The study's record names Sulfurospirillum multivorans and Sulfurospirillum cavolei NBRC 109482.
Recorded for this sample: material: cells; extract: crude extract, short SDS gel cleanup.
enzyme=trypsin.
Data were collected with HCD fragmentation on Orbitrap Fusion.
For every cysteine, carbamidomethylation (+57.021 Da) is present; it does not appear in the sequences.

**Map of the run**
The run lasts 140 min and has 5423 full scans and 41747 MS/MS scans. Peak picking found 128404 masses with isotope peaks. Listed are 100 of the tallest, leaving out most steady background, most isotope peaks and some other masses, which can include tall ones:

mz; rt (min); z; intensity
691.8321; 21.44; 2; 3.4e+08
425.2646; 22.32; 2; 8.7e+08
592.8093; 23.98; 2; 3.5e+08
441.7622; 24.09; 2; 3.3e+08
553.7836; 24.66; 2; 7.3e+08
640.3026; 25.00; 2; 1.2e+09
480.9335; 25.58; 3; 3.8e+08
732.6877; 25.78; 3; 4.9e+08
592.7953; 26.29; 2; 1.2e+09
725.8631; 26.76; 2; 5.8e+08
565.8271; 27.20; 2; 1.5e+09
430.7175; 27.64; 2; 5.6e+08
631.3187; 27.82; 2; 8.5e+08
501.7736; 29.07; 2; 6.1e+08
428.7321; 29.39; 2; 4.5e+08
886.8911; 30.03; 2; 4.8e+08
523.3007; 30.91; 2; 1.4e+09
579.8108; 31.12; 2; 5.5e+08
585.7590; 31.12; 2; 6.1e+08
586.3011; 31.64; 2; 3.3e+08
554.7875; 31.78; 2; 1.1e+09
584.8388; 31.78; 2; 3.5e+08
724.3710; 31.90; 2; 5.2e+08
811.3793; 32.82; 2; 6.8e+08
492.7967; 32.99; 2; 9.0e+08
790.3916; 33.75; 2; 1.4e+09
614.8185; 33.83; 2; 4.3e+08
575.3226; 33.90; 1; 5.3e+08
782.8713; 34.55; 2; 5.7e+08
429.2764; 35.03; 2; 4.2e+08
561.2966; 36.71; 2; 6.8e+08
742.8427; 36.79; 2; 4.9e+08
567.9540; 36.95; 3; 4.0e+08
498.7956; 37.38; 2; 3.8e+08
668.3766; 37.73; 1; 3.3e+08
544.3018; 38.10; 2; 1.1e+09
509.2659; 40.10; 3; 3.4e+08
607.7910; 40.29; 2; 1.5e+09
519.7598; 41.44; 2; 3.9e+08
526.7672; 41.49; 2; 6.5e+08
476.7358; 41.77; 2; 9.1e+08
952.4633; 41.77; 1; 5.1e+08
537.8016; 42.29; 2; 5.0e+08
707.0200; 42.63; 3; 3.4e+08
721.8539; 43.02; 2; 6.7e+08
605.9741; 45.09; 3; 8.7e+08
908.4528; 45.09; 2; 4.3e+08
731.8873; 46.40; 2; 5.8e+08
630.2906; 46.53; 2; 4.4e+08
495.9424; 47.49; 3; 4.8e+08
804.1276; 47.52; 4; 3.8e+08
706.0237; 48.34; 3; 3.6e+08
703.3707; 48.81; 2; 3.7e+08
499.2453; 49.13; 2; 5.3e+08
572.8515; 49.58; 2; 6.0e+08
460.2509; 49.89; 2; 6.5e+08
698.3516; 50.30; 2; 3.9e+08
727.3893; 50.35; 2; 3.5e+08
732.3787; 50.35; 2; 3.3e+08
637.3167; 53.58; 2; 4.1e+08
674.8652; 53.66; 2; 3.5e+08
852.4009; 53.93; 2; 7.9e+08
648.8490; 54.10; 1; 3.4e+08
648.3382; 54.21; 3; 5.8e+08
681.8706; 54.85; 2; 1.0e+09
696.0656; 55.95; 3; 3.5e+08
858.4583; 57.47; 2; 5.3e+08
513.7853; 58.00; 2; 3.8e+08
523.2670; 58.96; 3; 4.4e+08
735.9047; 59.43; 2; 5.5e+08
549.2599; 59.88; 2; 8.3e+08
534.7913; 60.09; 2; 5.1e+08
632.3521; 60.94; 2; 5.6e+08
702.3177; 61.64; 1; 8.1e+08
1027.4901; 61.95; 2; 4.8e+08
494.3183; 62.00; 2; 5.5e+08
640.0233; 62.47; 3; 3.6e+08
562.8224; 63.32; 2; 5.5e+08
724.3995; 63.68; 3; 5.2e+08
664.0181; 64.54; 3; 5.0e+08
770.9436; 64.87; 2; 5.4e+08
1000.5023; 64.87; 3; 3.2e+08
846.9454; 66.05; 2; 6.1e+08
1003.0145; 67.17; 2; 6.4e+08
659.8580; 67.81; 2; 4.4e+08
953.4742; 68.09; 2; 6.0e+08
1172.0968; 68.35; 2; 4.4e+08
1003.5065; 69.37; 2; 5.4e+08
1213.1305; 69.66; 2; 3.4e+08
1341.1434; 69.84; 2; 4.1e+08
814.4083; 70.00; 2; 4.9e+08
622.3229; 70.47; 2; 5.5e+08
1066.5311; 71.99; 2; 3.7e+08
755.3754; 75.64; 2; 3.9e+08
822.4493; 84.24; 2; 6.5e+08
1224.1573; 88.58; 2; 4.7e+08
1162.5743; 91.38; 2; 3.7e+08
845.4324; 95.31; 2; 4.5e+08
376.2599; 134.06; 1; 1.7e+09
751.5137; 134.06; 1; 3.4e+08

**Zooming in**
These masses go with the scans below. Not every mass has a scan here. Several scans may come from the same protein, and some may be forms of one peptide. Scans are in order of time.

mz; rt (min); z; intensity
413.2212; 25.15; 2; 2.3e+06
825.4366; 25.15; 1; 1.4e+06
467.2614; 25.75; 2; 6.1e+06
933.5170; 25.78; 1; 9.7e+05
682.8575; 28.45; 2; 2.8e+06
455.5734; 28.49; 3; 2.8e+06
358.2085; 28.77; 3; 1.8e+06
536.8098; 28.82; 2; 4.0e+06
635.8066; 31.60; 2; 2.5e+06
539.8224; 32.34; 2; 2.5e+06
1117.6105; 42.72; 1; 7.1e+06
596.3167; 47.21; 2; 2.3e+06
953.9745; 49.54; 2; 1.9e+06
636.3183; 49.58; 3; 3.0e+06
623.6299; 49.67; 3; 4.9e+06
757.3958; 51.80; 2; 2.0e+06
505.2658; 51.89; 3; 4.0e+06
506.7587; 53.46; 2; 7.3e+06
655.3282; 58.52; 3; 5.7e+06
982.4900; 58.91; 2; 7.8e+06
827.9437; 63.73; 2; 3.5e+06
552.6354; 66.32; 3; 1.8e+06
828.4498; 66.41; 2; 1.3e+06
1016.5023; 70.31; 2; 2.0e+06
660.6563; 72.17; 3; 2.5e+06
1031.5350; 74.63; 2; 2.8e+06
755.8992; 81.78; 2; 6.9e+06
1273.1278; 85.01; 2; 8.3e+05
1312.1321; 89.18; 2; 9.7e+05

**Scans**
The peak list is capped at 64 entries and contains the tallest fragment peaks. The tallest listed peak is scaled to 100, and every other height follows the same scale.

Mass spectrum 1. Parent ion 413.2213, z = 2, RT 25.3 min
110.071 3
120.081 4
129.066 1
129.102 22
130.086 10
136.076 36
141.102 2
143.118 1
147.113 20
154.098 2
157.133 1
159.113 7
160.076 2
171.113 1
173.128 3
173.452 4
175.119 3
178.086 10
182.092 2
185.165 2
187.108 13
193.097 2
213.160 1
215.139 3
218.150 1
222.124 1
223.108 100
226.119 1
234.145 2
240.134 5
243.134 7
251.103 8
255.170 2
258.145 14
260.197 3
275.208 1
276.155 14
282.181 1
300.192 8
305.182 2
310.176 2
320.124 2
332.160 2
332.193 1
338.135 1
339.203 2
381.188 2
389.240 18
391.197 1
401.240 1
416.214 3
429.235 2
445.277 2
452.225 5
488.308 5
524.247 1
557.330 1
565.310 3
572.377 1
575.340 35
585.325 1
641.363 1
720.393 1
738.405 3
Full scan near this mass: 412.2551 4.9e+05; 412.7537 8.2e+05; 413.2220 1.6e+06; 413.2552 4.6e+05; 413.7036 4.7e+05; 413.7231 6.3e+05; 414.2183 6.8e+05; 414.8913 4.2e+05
Peak identities: 129.102 = y1-H2O, 130.086 = y1-NH3, 136.076 = immonium Y, 147.113 = y1, 159.113 = internal SV-CO, 185.165 = internal VL-CO, 187.108 = internal SV, 213.160 = internal VL, 215.139 = internal LE-CO, 223.108 = a2, 243.134 = internal LE, 251.103 = b2, 258.145 = y2-H2O, 276.155 = y2, 282.181 = internal SVL-H2O, 300.192 = internal SVL, 320.124 = b3-H2O, 338.135 = b3, 389.240 = y3, 429.235 = internal SVLE, 488.308 = y4, 557.330 = y5-H2O, 575.340 = y5, 720.393 = y6-H2O, 738.405 = y6
Candidate peptides:
1. SYSVLEK: almost certain, 99%
From: Invasion antigen CiaB (SMUL_2578, A0AA86AP38)

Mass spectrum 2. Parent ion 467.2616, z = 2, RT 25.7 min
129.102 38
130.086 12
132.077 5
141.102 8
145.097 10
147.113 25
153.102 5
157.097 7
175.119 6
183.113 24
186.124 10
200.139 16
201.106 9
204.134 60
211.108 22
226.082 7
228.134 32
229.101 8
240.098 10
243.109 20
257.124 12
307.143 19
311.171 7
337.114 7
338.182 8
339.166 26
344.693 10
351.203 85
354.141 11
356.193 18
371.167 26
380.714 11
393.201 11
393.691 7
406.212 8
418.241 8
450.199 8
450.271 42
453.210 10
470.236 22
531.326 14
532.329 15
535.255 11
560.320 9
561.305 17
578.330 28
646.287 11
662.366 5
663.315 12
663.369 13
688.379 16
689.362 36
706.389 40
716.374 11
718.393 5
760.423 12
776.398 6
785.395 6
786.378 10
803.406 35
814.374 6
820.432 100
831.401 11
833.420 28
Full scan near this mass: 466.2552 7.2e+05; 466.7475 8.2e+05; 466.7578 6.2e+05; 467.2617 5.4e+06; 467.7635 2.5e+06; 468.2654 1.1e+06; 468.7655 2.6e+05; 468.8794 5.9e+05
Peak identities: 129.102 = y1-H2O, 130.086 = y1-NH3, 147.113 = y1, 186.124 = y2-H2O, 200.139 = a2, 204.134 = y2, 211.108 = b2-NH3, 228.134 = b2, 243.109 = internal NQ, 257.124 = internal QQ, 338.182 = b3-H2O, 339.166 = b3-NH3, 351.203 = y3, 356.193 = b3, 371.167 = internal NQQ, 450.271 = y4, 470.236 = internal NQQV, 561.305 = y5-NH3, 578.330 = y5, 689.362 = y6-NH3, 706.389 = y6, 803.406 = y7-NH3, 820.432 = y7
Candidate peptides:
1. INQQVFGK: almost certain, 99%
From: Invasion antigen CiaB (SMUL_2578, A0AA86AP38)
Further peaks fit a co-eluting peptide: VGLQEVCK (2+), giving 157.097 = b2, 307.143 = y2, 406.212 = y3, 535.255 = y4, 663.315 = y5, 776.398 = y6, 786.378 = b7, 833.420 = y7

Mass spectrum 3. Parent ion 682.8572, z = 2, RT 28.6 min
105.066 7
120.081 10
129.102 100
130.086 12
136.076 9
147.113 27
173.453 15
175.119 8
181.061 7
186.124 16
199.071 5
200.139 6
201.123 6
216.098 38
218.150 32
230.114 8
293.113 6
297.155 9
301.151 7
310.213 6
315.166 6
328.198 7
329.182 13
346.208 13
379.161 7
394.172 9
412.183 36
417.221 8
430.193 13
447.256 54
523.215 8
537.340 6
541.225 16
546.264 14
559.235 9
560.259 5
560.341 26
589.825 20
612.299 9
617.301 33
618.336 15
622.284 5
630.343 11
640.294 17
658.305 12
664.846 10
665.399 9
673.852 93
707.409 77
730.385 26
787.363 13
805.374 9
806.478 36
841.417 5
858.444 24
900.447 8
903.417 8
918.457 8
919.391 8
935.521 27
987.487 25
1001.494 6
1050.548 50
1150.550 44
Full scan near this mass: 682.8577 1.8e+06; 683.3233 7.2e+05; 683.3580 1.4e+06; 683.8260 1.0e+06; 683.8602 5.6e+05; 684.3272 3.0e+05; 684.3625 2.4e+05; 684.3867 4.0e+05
Peak identities: 120.081 = immonium F, 129.102 = y1-H2O, 130.086 = y1-NH3, 147.113 = y1, 186.124 = internal GK, 200.139 = y2-H2O, 201.123 = y2-NH3, 218.150 = y2, 230.114 = internal TQ, 297.155 = b3-H2O, 301.151 = internal GKD, 315.166 = b3, 328.198 = y3-H2O, 329.182 = y3-NH3, 346.208 = y3, 412.183 = b4-H2O, 430.193 = b4, 447.256 = y4, 541.225 = b5-H2O, 559.235 = b5, 560.341 = y5, 589.825 = y10++, 618.336 = y11++, 640.294 = b6-H2O, 658.305 = b6, 673.852 = parent-H2O++, 707.409 = y6, 787.363 = b7-H2O, 805.374 = b7, 806.478 = y7, 900.447 = b8-H2O, 918.457 = b8, 935.521 = y8, 1001.494 = b9-H2O, 1050.548 = y9
Candidate peptides:
1. EGKDEVFITQAK: almost certain, 99%
From: Invasion antigen CiaB (SMUL_2578, A0AA86AP38)

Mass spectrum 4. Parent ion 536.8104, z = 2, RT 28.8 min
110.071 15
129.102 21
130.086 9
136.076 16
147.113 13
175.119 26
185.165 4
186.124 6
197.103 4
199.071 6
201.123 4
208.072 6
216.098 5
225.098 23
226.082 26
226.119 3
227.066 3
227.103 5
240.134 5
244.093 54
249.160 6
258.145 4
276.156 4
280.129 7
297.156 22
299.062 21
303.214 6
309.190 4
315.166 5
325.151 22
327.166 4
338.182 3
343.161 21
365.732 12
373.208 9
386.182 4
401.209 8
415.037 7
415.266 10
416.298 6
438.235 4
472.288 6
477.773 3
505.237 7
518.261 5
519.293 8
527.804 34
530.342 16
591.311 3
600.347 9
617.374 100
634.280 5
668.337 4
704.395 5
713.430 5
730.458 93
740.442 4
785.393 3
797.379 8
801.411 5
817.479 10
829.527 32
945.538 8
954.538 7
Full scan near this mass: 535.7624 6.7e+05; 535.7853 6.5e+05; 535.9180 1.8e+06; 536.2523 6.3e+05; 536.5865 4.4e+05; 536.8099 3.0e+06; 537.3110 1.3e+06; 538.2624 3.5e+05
Peak identities: 175.119 = y1, 201.123 = internal LS, 216.098 = a2, 226.082 = b2-H2O, 227.066 = b2-NH3, 244.093 = b2, 303.214 = y2, 309.190 = y5++, 315.166 = a3, 325.151 = b3-H2O, 343.161 = b3, 365.732 = y6++, 415.266 = y7++, 416.298 = y3, 438.235 = b4-H2O, 472.288 = y8++, 527.804 = parent-H2O++, 530.342 = y4, 600.347 = y5-NH3, 617.374 = y5, 713.430 = y6-NH3, 730.458 = y6, 829.527 = y7
Candidate peptides:
1. ENVLSNLKR: almost certain, 99%
From: Invasion antigen CiaB (SMUL_2578, A0AA86AP38)

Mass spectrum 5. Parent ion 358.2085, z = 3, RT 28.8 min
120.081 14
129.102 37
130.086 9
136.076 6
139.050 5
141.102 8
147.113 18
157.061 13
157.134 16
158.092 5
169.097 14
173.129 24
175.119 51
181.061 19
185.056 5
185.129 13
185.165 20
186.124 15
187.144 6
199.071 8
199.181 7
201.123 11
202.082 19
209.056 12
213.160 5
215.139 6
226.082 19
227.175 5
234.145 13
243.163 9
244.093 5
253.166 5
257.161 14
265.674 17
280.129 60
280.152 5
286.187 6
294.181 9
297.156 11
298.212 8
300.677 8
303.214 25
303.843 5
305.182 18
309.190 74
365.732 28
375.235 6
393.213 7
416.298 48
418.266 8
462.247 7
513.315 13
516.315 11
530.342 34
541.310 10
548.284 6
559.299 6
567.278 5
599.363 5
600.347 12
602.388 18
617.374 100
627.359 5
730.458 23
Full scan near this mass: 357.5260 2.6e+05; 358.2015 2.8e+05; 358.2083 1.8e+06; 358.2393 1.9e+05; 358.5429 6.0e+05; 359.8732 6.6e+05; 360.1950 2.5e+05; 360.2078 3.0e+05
Same neutral mass as scan 4, in a different charge state and at about the same time. Shared peaks include scan 4's y1, y2, y3, y4, y5, y5++, y6 and y6++.
Peak identities: 158.092 = y1-NH3, 173.129 = internal LS-CO, 175.119 = y1, 185.165 = internal VL-CO, 201.123 = internal LS, 202.082 = internal SN, 213.160 = internal VL, 226.082 = b2-H2O, 244.093 = b2, 257.161 = y4-NH3++, 265.674 = y4++, 286.187 = y2-NH3, 300.677 = y5-NH3++, 303.214 = y2, 309.190 = y5++, 365.732 = y6++, 416.298 = y3, 513.315 = y4-NH3, 530.342 = y4, 599.363 = y5-H2O, 600.347 = y5-NH3, 617.374 = y5, 730.458 = y6
Candidate peptides:
1. ENVLSNLKR: almost certain, 99%
From: Invasion antigen CiaB (SMUL_2578, A0AA86AP38)
Further peaks fit a co-eluting peptide: IALIASK (2+), giving 147.113 = y1, 185.129 = b2, 234.145 = y2, 298.212 = b3, 305.182 = y3, 418.266 = y4, 602.388 = y6

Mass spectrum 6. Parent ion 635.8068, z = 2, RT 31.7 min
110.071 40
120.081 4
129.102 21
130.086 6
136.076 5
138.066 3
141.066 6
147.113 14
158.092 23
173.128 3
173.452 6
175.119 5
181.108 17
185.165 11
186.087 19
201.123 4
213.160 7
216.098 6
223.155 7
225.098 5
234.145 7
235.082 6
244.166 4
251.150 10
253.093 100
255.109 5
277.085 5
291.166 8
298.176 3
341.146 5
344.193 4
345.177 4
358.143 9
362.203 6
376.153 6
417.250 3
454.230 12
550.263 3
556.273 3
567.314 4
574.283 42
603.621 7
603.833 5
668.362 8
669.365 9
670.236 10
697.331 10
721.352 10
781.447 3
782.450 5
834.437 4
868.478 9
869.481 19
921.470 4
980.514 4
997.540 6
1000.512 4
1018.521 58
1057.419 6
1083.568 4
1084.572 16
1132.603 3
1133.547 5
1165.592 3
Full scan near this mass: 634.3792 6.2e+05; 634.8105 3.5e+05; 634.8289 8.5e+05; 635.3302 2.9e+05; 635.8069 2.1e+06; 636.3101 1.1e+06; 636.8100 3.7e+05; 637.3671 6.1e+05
Peak identities: 110.071 = immonium H, 120.081 = immonium F, 129.102 = y1-H2O, 130.086 = y1-NH3, 147.113 = y1, 173.128 = internal SL-CO, 201.123 = internal SL, 216.098 = internal QS, 225.098 = a2, 234.145 = y2, 235.082 = b2-H2O, 253.093 = b2, 298.176 = internal PSL, 341.146 = internal PDQ, 344.193 = y3-H2O, 345.177 = y3-NH3, 362.203 = y3, 550.263 = b5, 556.273 = y5-H2O, 574.283 = y5, 697.331 = b6, 721.352 = y6, 834.437 = y7, 921.470 = y8, 1000.512 = y9-H2O, 1018.521 = y9, 1133.547 = y10
Candidate peptides:
1. HDPSLFPDQSK: almost certain, 99%
From: Sulfoxide reductase catalytic subunit YedY (SMUL_2167, A0AA86E013)
Further peaks fit a co-eluting peptide: NASQSITIYGSK (2+), giving 186.087 = b2, 291.166 = y3, 454.230 = y4, 567.314 = y5, 668.362 = y6, 781.447 = y7, 868.478 = y8, 1083.568 = y10

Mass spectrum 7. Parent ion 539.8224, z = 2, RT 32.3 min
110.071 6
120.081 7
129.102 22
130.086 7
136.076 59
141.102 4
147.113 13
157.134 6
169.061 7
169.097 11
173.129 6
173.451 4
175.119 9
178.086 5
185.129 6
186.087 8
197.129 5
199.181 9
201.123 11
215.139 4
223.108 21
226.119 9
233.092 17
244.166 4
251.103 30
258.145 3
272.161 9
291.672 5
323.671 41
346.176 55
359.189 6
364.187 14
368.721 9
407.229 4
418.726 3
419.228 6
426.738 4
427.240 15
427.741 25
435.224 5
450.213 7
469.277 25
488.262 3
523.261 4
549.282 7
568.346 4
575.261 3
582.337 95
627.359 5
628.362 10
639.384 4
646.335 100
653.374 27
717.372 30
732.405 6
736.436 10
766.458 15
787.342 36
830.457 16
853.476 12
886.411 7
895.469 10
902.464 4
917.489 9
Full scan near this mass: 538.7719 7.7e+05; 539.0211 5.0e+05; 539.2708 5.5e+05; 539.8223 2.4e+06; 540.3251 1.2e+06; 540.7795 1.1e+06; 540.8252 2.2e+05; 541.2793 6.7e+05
Peak identities: 175.119 = y1, 199.181 = a2, 426.738 = y8++, 627.359 = y6
Candidate peptides:
1. LLPQNGAPIR: less likely, 35%
2. ALQIANIAHK: less likely, 25%
From: Sulfoxide reductase catalytic subunit YedY (SMUL_2167, A0AA86E013), if the peptide is right

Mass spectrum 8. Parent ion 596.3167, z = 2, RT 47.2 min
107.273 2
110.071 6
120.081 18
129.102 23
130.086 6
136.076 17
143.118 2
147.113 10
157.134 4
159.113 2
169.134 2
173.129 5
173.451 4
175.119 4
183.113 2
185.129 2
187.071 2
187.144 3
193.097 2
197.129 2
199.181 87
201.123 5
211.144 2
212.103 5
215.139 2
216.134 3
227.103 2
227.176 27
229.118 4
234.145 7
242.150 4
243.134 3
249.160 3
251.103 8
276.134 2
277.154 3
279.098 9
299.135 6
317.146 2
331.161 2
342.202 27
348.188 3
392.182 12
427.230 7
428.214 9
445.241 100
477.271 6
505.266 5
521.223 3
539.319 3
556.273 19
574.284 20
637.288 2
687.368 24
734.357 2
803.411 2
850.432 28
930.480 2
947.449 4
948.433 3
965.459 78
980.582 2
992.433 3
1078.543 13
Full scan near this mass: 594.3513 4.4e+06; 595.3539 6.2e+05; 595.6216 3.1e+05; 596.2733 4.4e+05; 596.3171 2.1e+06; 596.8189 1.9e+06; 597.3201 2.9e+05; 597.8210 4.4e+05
Peak identities: 129.102 = y1-H2O, 130.086 = y1-NH3, 136.076 = immonium Y, 147.113 = y1, 199.181 = a2, 201.123 = internal LD-CO, 212.103 = internal PN, 215.139 = internal LE-CO, 216.134 = y2-H2O, 227.103 = internal EP, 227.176 = b2, 229.118 = internal LD, 234.145 = y2, 243.134 = internal LE, 249.160 = internal YL-CO, 251.103 = internal DY-CO, 277.154 = internal YL, 279.098 = internal DY, 299.135 = internal PNS, 331.161 = y3-NH3, 342.202 = b3, 348.188 = y3, 392.182 = internal LDY, 427.230 = y4-H2O, 428.214 = y4-NH3, 445.241 = y4, 477.271 = a4, 505.266 = b4, 521.223 = internal DYLE, 556.273 = y5-H2O, 574.284 = y5, 687.368 = y6, 850.432 = y7, 947.449 = y8-H2O, 948.433 = y8-NH3, 965.459 = y8, 1078.543 = y9
Candidate peptides:
1. LLDYLEPNSK: almost certain, 99%
From: Sulfoxide reductase catalytic subunit YedY (SMUL_2167, A0AA86E013)

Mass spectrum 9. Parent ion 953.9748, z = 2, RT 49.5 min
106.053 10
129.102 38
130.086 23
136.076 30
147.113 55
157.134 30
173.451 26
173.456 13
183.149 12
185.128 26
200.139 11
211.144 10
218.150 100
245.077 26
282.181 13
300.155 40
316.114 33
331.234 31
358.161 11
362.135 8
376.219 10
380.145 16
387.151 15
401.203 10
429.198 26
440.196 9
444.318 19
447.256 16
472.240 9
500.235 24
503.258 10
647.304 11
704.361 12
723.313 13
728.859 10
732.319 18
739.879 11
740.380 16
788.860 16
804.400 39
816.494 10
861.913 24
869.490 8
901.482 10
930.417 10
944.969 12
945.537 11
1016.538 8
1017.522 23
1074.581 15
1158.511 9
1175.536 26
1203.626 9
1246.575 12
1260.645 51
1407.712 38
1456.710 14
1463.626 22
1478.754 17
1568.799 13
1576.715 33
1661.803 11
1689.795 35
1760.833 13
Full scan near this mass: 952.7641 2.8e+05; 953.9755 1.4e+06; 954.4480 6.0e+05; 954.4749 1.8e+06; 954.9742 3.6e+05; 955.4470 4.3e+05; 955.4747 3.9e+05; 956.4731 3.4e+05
Peak identities: 129.102 = y1-H2O, 130.086 = y1-NH3, 147.113 = y1, 157.134 = a2, 185.128 = b2, 200.139 = y2-H2O, 218.150 = y2, 245.077 = internal DE, 300.155 = b3, 316.114 = internal DEA, 331.234 = y3, 358.161 = internal LDE, 401.203 = a4, 429.198 = b4, 444.318 = y4, 472.240 = a5, 500.235 = b5, 647.304 = b6, 704.361 = y12++, 723.313 = b13-H2O++, 732.319 = b13++, 739.879 = y13++, 740.380 = y13++ M+1, 788.860 = b14++, 804.400 = y14++, 816.494 = y7, 861.913 = y15++, 944.969 = parent-H2O++, 945.537 = y8, 1074.581 = y9, 1203.626 = y10, 1260.645 = y11, 1407.712 = y12, 1463.626 = b13, 1478.754 = y13, 1576.715 = b14, 1661.803 = a15, 1689.795 = b15, 1760.833 = b16
Candidate peptides:
1. ALDEAFGEEERSELIAK: almost certain, 99%
From: Invasion antigen CiaB (SMUL_2578, A0AA86AP38)

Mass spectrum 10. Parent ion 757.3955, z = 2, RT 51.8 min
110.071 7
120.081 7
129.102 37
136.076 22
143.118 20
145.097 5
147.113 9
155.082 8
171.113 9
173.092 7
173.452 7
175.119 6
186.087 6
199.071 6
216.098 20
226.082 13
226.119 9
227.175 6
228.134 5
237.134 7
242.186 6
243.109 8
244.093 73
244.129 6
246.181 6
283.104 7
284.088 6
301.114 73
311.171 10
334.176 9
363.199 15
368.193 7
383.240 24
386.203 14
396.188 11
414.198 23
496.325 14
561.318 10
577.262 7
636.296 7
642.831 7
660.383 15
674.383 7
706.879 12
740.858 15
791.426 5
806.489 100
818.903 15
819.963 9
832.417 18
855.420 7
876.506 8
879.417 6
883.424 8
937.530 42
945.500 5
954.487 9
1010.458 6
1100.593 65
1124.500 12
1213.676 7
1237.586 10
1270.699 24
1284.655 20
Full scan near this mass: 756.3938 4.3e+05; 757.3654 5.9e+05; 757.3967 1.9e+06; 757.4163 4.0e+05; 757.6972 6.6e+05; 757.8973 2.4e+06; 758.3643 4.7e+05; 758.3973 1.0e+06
Peak identities: 110.071 = immonium H, 129.102 = y1-H2O, 136.076 = immonium Y, 143.118 = internal GL-CO, 147.113 = y1, 171.113 = internal GL, 216.098 = a2, 226.082 = b2-H2O, 237.134 = internal HV, 244.093 = b2, 246.181 = y2, 283.104 = b3-H2O, 284.088 = b3-NH3, 301.114 = b3, 311.171 = internal PNV, 334.176 = internal GLY, 383.240 = y3, 386.203 = a4, 396.188 = b4-H2O, 414.198 = b4, 496.325 = y4, 561.318 = internal PNVLH, 577.262 = b5, 660.383 = internal PNVLHV, 806.489 = y7, 937.530 = y8, 1100.593 = y9, 1213.676 = y10, 1270.699 = y11
Candidate peptides:
1. NEGLYMPNVLHVK: almost certain, 99%
From: Invasion antigen CiaB (SMUL_2578, A0AA86AP38)

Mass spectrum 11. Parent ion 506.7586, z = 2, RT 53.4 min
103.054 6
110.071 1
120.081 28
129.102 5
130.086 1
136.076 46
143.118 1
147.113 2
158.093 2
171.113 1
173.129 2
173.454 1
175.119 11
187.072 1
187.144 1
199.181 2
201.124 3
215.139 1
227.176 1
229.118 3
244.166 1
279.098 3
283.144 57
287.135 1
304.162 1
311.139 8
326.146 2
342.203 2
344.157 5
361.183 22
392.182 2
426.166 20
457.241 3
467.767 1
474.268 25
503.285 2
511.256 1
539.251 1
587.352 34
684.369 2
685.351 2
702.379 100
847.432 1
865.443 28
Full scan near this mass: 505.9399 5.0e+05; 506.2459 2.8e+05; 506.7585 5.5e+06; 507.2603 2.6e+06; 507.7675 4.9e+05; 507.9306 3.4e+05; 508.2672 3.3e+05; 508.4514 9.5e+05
Peak identities: 120.081 = immonium F, 136.076 = immonium Y, 143.118 = internal LG-CO, 158.093 = y1-NH3, 171.113 = internal LG, 175.119 = y1, 187.072 = internal GE, 199.181 = internal LL-CO, 201.124 = internal DL-CO, 227.176 = internal LL, 229.118 = internal DL, 279.098 = internal YD, 283.144 = a2, 287.135 = y2-NH3, 304.162 = y2, 311.139 = b2, 342.203 = internal DLL, 344.157 = y3-NH3, 361.183 = y3, 392.182 = internal YDL, 426.166 = b3, 457.241 = y4-NH3, 474.268 = y4, 511.256 = a4, 539.251 = b4, 587.352 = y5, 684.369 = y6-H2O, 685.351 = y6-NH3, 702.379 = y6, 847.432 = y7-H2O, 865.443 = y7
Candidate peptides:
1. FYDLLGER: almost certain, 99%
From: Invasion antigen CiaB (SMUL_2578, A0AA86AP38)

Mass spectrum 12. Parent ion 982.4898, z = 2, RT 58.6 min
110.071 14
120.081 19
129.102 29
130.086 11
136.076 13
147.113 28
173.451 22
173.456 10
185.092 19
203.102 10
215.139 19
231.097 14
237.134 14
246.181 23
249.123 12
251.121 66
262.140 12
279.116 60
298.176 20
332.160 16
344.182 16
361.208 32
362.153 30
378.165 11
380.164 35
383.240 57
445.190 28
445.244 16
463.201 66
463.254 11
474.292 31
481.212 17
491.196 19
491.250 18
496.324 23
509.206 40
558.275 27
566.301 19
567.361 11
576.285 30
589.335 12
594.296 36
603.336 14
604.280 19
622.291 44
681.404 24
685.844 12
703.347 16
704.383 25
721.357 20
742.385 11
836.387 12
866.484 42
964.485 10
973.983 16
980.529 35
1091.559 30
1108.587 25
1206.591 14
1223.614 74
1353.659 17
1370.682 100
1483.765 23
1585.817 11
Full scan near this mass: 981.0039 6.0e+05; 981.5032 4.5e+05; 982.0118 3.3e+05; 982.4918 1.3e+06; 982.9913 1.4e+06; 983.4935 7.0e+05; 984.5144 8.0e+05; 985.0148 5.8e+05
Peak identities: 110.071 = immonium H, 120.081 = immonium F, 129.102 = y1-H2O, 130.086 = y1-NH3, 147.113 = y1, 185.092 = internal TT-H2O, 203.102 = internal TT, 215.139 = internal TL, 237.134 = internal HV, 246.181 = y2, 249.123 = internal FT, 251.121 = a2, 279.116 = b2, 362.153 = b3-H2O, 380.164 = b3, 383.240 = y3, 463.201 = b4-H2O, 463.254 = internal FTTL, 481.212 = b4, 496.324 = y4, 566.301 = a5, 567.361 = y5, 576.285 = b5-H2O, 594.296 = b5, 681.404 = y6, 685.844 = y12++, 742.385 = y13++, 866.484 = y8, 973.983 = parent-NH3++, 980.529 = y9, 1091.559 = y10-NH3, 1108.587 = y10, 1206.591 = y11-NH3, 1223.614 = y11, 1353.659 = y12-NH3, 1370.682 = y12, 1483.765 = y13
Candidate peptides:
1. MFTTLFDQNGQNALHVK: almost certain, 99%
From: Invasion antigen CiaB (SMUL_2578, A0AA86AP38)

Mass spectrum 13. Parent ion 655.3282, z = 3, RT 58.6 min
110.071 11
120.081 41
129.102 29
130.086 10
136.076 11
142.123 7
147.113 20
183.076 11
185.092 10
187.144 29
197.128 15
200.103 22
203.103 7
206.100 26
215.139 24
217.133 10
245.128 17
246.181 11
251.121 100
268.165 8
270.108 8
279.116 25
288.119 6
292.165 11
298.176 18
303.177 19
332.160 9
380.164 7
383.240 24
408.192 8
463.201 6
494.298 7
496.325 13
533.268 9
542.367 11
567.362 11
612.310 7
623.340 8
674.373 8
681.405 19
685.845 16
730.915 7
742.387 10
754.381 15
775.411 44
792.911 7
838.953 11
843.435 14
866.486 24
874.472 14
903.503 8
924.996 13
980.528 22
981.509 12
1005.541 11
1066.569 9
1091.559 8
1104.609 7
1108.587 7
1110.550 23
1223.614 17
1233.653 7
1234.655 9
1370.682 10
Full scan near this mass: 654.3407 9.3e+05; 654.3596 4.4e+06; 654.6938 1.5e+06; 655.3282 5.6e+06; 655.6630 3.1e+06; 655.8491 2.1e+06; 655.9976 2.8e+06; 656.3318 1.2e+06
Same neutral mass as scan 12, in a different charge state and at about the same time. Recurring here: that scan's y6, y8, y9, y10, y11, y12, y12++ and y13++.
Peak identities: 110.071 = immonium H, 120.081 = immonium F, 129.102 = y1-H2O, 130.086 = y1-NH3, 147.113 = y1, 185.092 = internal TT-H2O, 187.144 = internal TL-CO, 197.128 = internal TL-H2O, 203.103 = internal TT, 215.139 = internal TL, 246.181 = y2, 251.121 = a2, 279.116 = b2, 380.164 = b3, 383.240 = y3, 463.201 = b4-H2O, 496.325 = y4, 567.362 = y5, 612.310 = y11++, 681.405 = y6, 685.845 = y12++, 742.387 = y13++, 792.911 = y14++, 843.435 = y15++, 866.486 = y8, 980.528 = y9, 1091.559 = y10-NH3, 1108.587 = y10, 1223.614 = y11, 1370.682 = y12
Candidate peptides:
1. MFTTLFDQNGQNALHVK: almost certain, 99%
From: Invasion antigen CiaB (SMUL_2578, A0AA86AP38)

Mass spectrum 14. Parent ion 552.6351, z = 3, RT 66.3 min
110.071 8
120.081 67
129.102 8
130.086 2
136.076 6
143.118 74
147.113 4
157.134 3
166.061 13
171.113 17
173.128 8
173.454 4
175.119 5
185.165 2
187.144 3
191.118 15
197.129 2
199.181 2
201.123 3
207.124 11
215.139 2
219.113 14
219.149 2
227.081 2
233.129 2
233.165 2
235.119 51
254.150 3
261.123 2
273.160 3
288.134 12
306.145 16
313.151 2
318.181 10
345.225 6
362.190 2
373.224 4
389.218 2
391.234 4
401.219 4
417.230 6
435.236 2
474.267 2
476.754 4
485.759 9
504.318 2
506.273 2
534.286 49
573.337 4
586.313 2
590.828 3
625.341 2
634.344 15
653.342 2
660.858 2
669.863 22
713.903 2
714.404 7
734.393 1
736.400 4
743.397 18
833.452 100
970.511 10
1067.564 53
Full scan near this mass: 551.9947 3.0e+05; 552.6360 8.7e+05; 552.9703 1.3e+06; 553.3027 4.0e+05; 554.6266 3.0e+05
Peak identities: 110.071 = immonium H, 120.081 = immonium F, 136.076 = immonium Y, 143.118 = a2, 171.113 = b2, 173.128 = internal SI-CO, 175.119 = y1, 191.118 = internal FA-CO, 201.123 = internal SI, 207.124 = internal PH-CO, 219.113 = internal FA, 233.129 = internal PY-CO, 235.119 = internal PH, 261.123 = internal PY, 288.134 = internal FAS-H2O, 306.145 = internal FAS, 318.181 = b3, 345.225 = y3, 389.218 = b4, 417.230 = y7++, 435.236 = internal SIPH, 474.267 = y4, 476.754 = y8-H2O++, 485.759 = y8++, 534.286 = y9++, 573.337 = y5, 590.828 = y10++, 625.341 = y11-H2O++, 634.344 = y11++, 660.858 = y12-H2O++, 669.863 = y12++, 734.393 = y13-H2O++, 736.400 = y6, 743.397 = y13++, 833.452 = y7, 970.511 = y8, 1067.564 = y9
Candidate peptides:
1. GIFASIPHPYVEGLR: almost certain, 99%
From: Sulfoxide reductase catalytic subunit YedY (SMUL_2167, A0AA86E013)

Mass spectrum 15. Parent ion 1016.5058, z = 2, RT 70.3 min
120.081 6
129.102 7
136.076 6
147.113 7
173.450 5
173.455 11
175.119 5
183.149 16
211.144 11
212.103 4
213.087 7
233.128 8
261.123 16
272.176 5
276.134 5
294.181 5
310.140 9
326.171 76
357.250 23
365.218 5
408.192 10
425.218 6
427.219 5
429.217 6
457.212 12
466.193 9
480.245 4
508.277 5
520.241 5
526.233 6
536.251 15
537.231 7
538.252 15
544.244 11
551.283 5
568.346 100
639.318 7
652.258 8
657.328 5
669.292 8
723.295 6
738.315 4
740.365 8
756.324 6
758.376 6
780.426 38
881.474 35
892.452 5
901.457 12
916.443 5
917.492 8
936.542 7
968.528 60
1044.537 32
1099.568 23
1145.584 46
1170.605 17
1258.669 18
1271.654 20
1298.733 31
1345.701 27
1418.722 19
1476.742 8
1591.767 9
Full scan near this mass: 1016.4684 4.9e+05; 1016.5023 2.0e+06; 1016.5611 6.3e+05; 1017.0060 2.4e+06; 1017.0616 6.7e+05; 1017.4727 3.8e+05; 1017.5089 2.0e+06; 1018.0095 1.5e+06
Peak identities: 129.102 = y1-H2O, 136.076 = immonium Y, 147.113 = y1, 183.149 = internal PL-CO, 211.144 = internal PL, 212.103 = internal PN, 213.087 = b2-H2O, 310.140 = b3-H2O, 326.171 = internal PLD, 357.250 = y3, 427.219 = internal TPLD, 457.212 = internal PLDM, 538.252 = b5-H2O, 544.244 = internal PLDMS, 568.346 = y5, 657.328 = internal PLDMSL, 669.292 = b6-H2O, 756.324 = b7-H2O, 780.426 = y7, 881.474 = y8, 892.452 = y16-H2O++, 901.457 = y16++, 1044.537 = y9, 1145.584 = y10, 1258.669 = y11, 1345.701 = y12, 1476.742 = y13, 1591.767 = y14
Candidate peptides:
1. ETPLDMSLTYTPDPNPLK: almost certain, 99%
From: Sulfoxide reductase catalytic subunit YedY (SMUL_2167, A0AA86E013)

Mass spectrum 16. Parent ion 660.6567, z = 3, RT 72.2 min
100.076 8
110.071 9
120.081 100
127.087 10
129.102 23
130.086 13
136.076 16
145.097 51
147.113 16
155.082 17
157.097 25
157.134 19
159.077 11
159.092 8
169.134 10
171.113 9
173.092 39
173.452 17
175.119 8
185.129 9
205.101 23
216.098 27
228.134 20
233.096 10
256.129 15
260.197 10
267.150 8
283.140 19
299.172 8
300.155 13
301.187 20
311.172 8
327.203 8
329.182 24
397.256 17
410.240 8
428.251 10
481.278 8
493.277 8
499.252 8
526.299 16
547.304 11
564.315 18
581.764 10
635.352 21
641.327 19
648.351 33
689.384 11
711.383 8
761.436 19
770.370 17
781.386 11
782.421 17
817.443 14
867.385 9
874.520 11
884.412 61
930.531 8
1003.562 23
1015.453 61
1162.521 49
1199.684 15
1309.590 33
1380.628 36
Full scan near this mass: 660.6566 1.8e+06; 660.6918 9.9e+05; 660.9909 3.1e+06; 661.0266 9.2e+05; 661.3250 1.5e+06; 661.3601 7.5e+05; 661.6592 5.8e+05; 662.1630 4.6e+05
Peak identities: 110.071 = immonium H, 120.081 = immonium F, 129.102 = y1-H2O, 130.086 = y1-NH3, 145.097 = a2, 147.113 = y1, 155.082 = b2-H2O, 159.077 = internal TG, 171.113 = internal GL, 173.092 = b2, 216.098 = internal TGG, 228.134 = internal GGL, 256.129 = b3-H2O, 260.197 = y2, 327.203 = internal GGLV, 329.182 = internal TGGL, 397.256 = y3, 526.299 = y4, 581.764 = y9++, 641.327 = y5, 770.370 = y6, 867.385 = y7-NH3, 884.412 = y7, 1015.453 = y8, 1162.521 = y9, 1309.590 = y10, 1380.628 = y11
Candidate peptides:
1. ATTGGLVAFFMNEDEHLK: almost certain, 99%
From: Invasion antigen CiaB (SMUL_2578, A0AA86AP38)
Further peaks fit a co-eluting peptide: AIDAQPGQPVELLTMQLR (3+), giving 175.119 = y1, 185.129 = b2, 300.155 = b3, 499.252 = b5, 547.304 = y4, 648.351 = y5, 761.436 = y6, 781.386 = b8, 874.520 = y7, 1003.562 = y8, 1199.684 = y10

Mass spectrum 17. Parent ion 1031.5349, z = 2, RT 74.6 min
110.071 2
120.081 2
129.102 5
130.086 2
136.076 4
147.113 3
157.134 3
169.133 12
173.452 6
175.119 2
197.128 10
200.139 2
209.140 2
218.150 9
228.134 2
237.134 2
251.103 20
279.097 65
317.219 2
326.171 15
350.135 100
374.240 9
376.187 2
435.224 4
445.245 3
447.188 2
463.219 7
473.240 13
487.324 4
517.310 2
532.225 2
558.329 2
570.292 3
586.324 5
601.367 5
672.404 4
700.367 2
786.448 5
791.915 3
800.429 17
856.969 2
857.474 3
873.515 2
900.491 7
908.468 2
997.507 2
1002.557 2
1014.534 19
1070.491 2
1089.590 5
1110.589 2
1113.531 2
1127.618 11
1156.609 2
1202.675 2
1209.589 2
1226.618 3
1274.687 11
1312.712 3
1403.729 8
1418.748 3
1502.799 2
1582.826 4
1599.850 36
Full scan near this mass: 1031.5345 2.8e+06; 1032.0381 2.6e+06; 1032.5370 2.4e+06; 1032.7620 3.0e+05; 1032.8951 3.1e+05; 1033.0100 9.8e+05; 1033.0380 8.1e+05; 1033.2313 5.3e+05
Peak identities: 120.081 = immonium F, 129.102 = y1-H2O, 130.086 = y1-NH3, 136.076 = immonium Y, 147.113 = y1, 169.133 = internal PV-CO, 197.128 = internal PV, 200.139 = y2-H2O, 218.150 = y2, 228.134 = internal IN, 251.103 = a2, 279.097 = b2, 317.219 = y3, 326.171 = internal PVE, 350.135 = b3, 374.240 = y4, 376.187 = internal VEF, 435.224 = a4, 445.245 = internal YAIP, 463.219 = b4, 473.240 = internal PVEF, 487.324 = y5, 586.324 = internal PVEFI, 601.367 = y6, 672.404 = y7, 700.367 = internal PVEFIN, 786.448 = y8, 791.915 = y15-NH3++, 800.429 = y15++, 856.969 = y16++, 857.474 = y16++ M+1, 900.491 = y9, 997.507 = y10-NH3, 1014.534 = y10, 1110.589 = y11-NH3, 1127.618 = y11, 1274.687 = y12, 1403.729 = y13, 1502.799 = y14, 1582.826 = y15-NH3, 1599.850 = y15
Candidate peptides:
1. DYAIPVEFINNNANLGVAK: almost certain, 99%
From: Glycosyltransferase (SMUL_2471, A0AA86AMY9)

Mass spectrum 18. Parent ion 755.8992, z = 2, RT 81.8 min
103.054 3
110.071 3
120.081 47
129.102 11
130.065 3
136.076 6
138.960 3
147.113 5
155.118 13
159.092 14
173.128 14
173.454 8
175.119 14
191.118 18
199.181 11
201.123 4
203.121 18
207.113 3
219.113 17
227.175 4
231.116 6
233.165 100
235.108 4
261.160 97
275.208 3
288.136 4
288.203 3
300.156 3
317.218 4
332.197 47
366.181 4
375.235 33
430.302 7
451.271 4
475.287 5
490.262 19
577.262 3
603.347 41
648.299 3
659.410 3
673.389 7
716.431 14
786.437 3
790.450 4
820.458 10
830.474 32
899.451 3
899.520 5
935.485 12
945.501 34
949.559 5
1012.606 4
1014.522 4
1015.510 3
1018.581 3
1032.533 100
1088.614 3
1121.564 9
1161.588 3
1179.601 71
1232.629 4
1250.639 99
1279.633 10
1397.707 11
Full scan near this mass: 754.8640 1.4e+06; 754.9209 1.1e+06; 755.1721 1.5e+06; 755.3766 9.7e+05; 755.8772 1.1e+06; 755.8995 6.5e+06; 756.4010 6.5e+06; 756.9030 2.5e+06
Peak identities: 120.081 = immonium F, 173.128 = internal SL-CO, 175.119 = y1, 191.118 = internal FA-CO, 199.181 = internal IL-CO, 201.123 = internal SL, 207.113 = internal FS-CO, 219.113 = internal FA, 227.175 = internal IL, 233.165 = a2, 235.108 = internal FS, 261.160 = b2, 288.203 = y2, 332.197 = b3, 366.181 = internal FAF, 375.235 = y3, 490.262 = y4, 603.347 = y5, 716.431 = y6, 830.474 = y7, 945.501 = y8, 1014.522 = y9-H2O, 1015.510 = y9-NH3, 1032.533 = y9, 1161.588 = y10-H2O, 1179.601 = y10, 1232.629 = y11-H2O, 1250.639 = y11, 1397.707 = y12
Candidate peptides:
1. IFAFSDNILDSLR: almost certain, 99%
From: Invasion antigen CiaB (SMUL_2578, A0AA86AP38)

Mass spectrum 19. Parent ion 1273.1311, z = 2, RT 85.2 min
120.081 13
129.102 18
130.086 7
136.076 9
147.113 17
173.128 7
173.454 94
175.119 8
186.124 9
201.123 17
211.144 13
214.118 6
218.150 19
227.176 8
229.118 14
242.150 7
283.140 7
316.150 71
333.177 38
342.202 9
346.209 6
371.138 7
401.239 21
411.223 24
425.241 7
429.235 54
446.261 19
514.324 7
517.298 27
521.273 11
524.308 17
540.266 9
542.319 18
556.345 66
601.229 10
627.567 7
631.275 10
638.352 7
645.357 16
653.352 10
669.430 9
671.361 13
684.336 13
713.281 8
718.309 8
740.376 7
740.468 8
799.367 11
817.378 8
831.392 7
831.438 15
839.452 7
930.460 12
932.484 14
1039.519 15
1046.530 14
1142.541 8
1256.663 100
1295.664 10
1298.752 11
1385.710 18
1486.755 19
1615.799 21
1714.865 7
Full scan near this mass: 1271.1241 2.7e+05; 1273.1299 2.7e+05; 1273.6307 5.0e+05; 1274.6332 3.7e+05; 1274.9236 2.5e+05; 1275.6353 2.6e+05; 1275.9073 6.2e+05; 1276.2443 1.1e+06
Peak identities: 129.102 = y1-H2O, 130.086 = y1-NH3, 147.113 = y1, 173.128 = a2, 201.123 = b2, 211.144 = internal PL, 218.150 = y2, 227.176 = internal LI, 229.118 = internal LD, 316.150 = b3, 333.177 = y3, 342.202 = internal LDL, 401.239 = a4, 411.223 = b4-H2O, 429.235 = b4, 446.261 = y4, 514.324 = a5, 517.298 = y5, 524.308 = b5-H2O, 542.319 = b5, 645.357 = y6, 653.352 = b6-H2O, 671.361 = b6, 740.376 = internal PLNTWQ, 831.392 = b7, 831.438 = y7, 930.460 = b8, 932.484 = y8, 1046.530 = y9, 1142.541 = b10-H2O, 1256.663 = y11, 1385.710 = y12, 1486.755 = y13, 1615.799 = y14, 1714.865 = y15
Candidate peptides:
1. SLDLIECVETEPLNTWQAIDAK: almost certain, 99%
From: Sulfoxide reductase catalytic subunit YedY (SMUL_2167, A0AA86E013)

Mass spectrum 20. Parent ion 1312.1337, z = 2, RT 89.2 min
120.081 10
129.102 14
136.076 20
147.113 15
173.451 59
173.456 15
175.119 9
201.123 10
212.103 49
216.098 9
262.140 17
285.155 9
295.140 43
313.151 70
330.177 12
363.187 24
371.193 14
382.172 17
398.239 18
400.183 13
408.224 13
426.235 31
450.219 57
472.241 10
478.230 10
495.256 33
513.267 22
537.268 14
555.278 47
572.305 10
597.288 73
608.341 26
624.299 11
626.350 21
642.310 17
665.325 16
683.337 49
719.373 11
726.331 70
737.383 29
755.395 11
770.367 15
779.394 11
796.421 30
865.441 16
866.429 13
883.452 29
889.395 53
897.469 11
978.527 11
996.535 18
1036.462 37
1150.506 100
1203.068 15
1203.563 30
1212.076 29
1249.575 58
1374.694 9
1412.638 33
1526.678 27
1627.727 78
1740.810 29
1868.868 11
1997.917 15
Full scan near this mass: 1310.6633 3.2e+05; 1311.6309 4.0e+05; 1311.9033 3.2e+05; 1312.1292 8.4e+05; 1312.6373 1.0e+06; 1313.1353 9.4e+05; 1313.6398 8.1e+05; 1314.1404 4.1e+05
Peak identities: 120.081 = immonium F, 129.102 = y1-H2O, 136.076 = immonium Y, 147.113 = y1, 201.123 = b2, 212.103 = internal PN, 216.098 = internal NT, 262.140 = y2, 295.140 = internal PNT-H2O, 313.151 = internal PNT, 363.187 = y3, 371.193 = internal LEQ, 400.183 = internal SPNT, 426.235 = internal PNTL, 450.219 = y4, 472.241 = internal TLEQ, 478.230 = internal TNYV, 495.256 = b5-H2O, 513.267 = b5, 555.278 = internal PNTLE, 597.288 = y5, 608.341 = b6-H2O, 626.350 = b6, 683.337 = internal PNTLEQ, 726.331 = y6, 737.383 = b7-H2O, 755.395 = b7, 865.441 = b8-H2O, 866.429 = b8-NH3, 883.452 = b8, 889.395 = y7, 978.527 = b9-H2O, 996.535 = b9, 1036.462 = y8, 1150.506 = y9, 1203.068 = y20-H2O++, 1203.563 = y20-NH3++, 1212.076 = y20++, 1249.575 = y10, 1374.694 = b12, 1412.638 = y11, 1526.678 = y12, 1627.727 = y13, 1740.810 = y14, 1868.868 = y15, 1997.917 = y16
Candidate peptides:
1. LSPNTLEQITNYVNFYEFSTDK: almost certain, 99%
From: Sulfoxide reductase catalytic subunit YedY (SMUL_2167, A0AA86E013)

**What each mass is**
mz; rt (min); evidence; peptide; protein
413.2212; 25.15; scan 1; SYSVLEK; Invasion antigen CiaB (A0AA86AP38)
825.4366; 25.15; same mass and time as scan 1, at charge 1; SYSVLEK; Invasion antigen CiaB (A0AA86AP38)
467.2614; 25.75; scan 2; INQQVFGK; Invasion antigen CiaB (A0AA86AP38)
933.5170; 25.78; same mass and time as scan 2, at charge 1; INQQVFGK; Invasion antigen CiaB (A0AA86AP38)
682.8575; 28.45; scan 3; EGKDEVFITQAK; Invasion antigen CiaB (A0AA86AP38)
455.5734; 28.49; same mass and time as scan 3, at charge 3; EGKDEVFITQAK; Invasion antigen CiaB (A0AA86AP38)
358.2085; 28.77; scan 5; ENVLSNLKR; Invasion antigen CiaB (A0AA86AP38)
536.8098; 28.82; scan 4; ENVLSNLKR; Invasion antigen CiaB (A0AA86AP38)
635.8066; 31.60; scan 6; HDPSLFPDQSK; Sulfoxide reductase catalytic subunit YedY (A0AA86E013)
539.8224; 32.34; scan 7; LLPQNGAPIR (only a guess); Sulfoxide reductase catalytic subunit YedY (A0AA86E013), if the peptide is right
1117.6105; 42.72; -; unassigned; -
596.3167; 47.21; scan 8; LLDYLEPNSK; Sulfoxide reductase catalytic subunit YedY (A0AA86E013)
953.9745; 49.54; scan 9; ALDEAFGEEERSELIAK; Invasion antigen CiaB (A0AA86AP38)
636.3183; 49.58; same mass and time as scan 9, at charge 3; ALDEAFGEEERSELIAK; Invasion antigen CiaB (A0AA86AP38)
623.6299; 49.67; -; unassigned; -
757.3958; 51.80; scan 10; NEGLYMPNVLHVK; Invasion antigen CiaB (A0AA86AP38)
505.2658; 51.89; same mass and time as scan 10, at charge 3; NEGLYMPNVLHVK; Invasion antigen CiaB (A0AA86AP38)
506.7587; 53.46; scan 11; FYDLLGER; Invasion antigen CiaB (A0AA86AP38)
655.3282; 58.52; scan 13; MFTTLFDQNGQNALHVK; Invasion antigen CiaB (A0AA86AP38)
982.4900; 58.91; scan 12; MFTTLFDQNGQNALHVK; Invasion antigen CiaB (A0AA86AP38)
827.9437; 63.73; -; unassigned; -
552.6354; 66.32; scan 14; GIFASIPHPYVEGLR; Sulfoxide reductase catalytic subunit YedY (A0AA86E013)
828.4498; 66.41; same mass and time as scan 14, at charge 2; GIFASIPHPYVEGLR; Sulfoxide reductase catalytic subunit YedY (A0AA86E013)
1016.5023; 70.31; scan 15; ETPLDMSLTYTPDPNPLK; Sulfoxide reductase catalytic subunit YedY (A0AA86E013)
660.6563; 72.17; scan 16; ATTGGLVAFFMNEDEHLK; Invasion antigen CiaB (A0AA86AP38)
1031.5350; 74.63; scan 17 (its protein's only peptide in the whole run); DYAIPVEFINNNANLGVAK; Glycosyltransferase (A0AA86AMY9) (rests on one peptide)
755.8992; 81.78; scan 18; IFAFSDNILDSLR; Invasion antigen CiaB (A0AA86AP38)
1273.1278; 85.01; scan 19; SLDLIECVETEPLNTWQAIDAK; Sulfoxide reductase catalytic subunit YedY (A0AA86E013)
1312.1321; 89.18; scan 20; LSPNTLEQITNYVNFYEFSTDK; Sulfoxide reductase catalytic subunit YedY (A0AA86E013)

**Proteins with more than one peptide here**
- Scans 1, 2, 3, 4, 5, 9, 10, 11, 12, 13, 16 and 18: 10 peptides of Invasion antigen CiaB (SMUL_2578, A0AA86AP38). These scans cover residues 12-19, 81-92, 190-196, 248-264, 322-347, 386-398, 405-412, 470-487 and 580-592 of its 620 residues.
- Scans 6, 8, 14, 15, 19 and 20: 6 peptides of Sulfoxide reductase catalytic subunit YedY (SMUL_2167, A0AA86E013). These scans cover residues 35-74, 141-150, 160-185 and 228-249 of its 305 residues. Scan 7 may belong here too.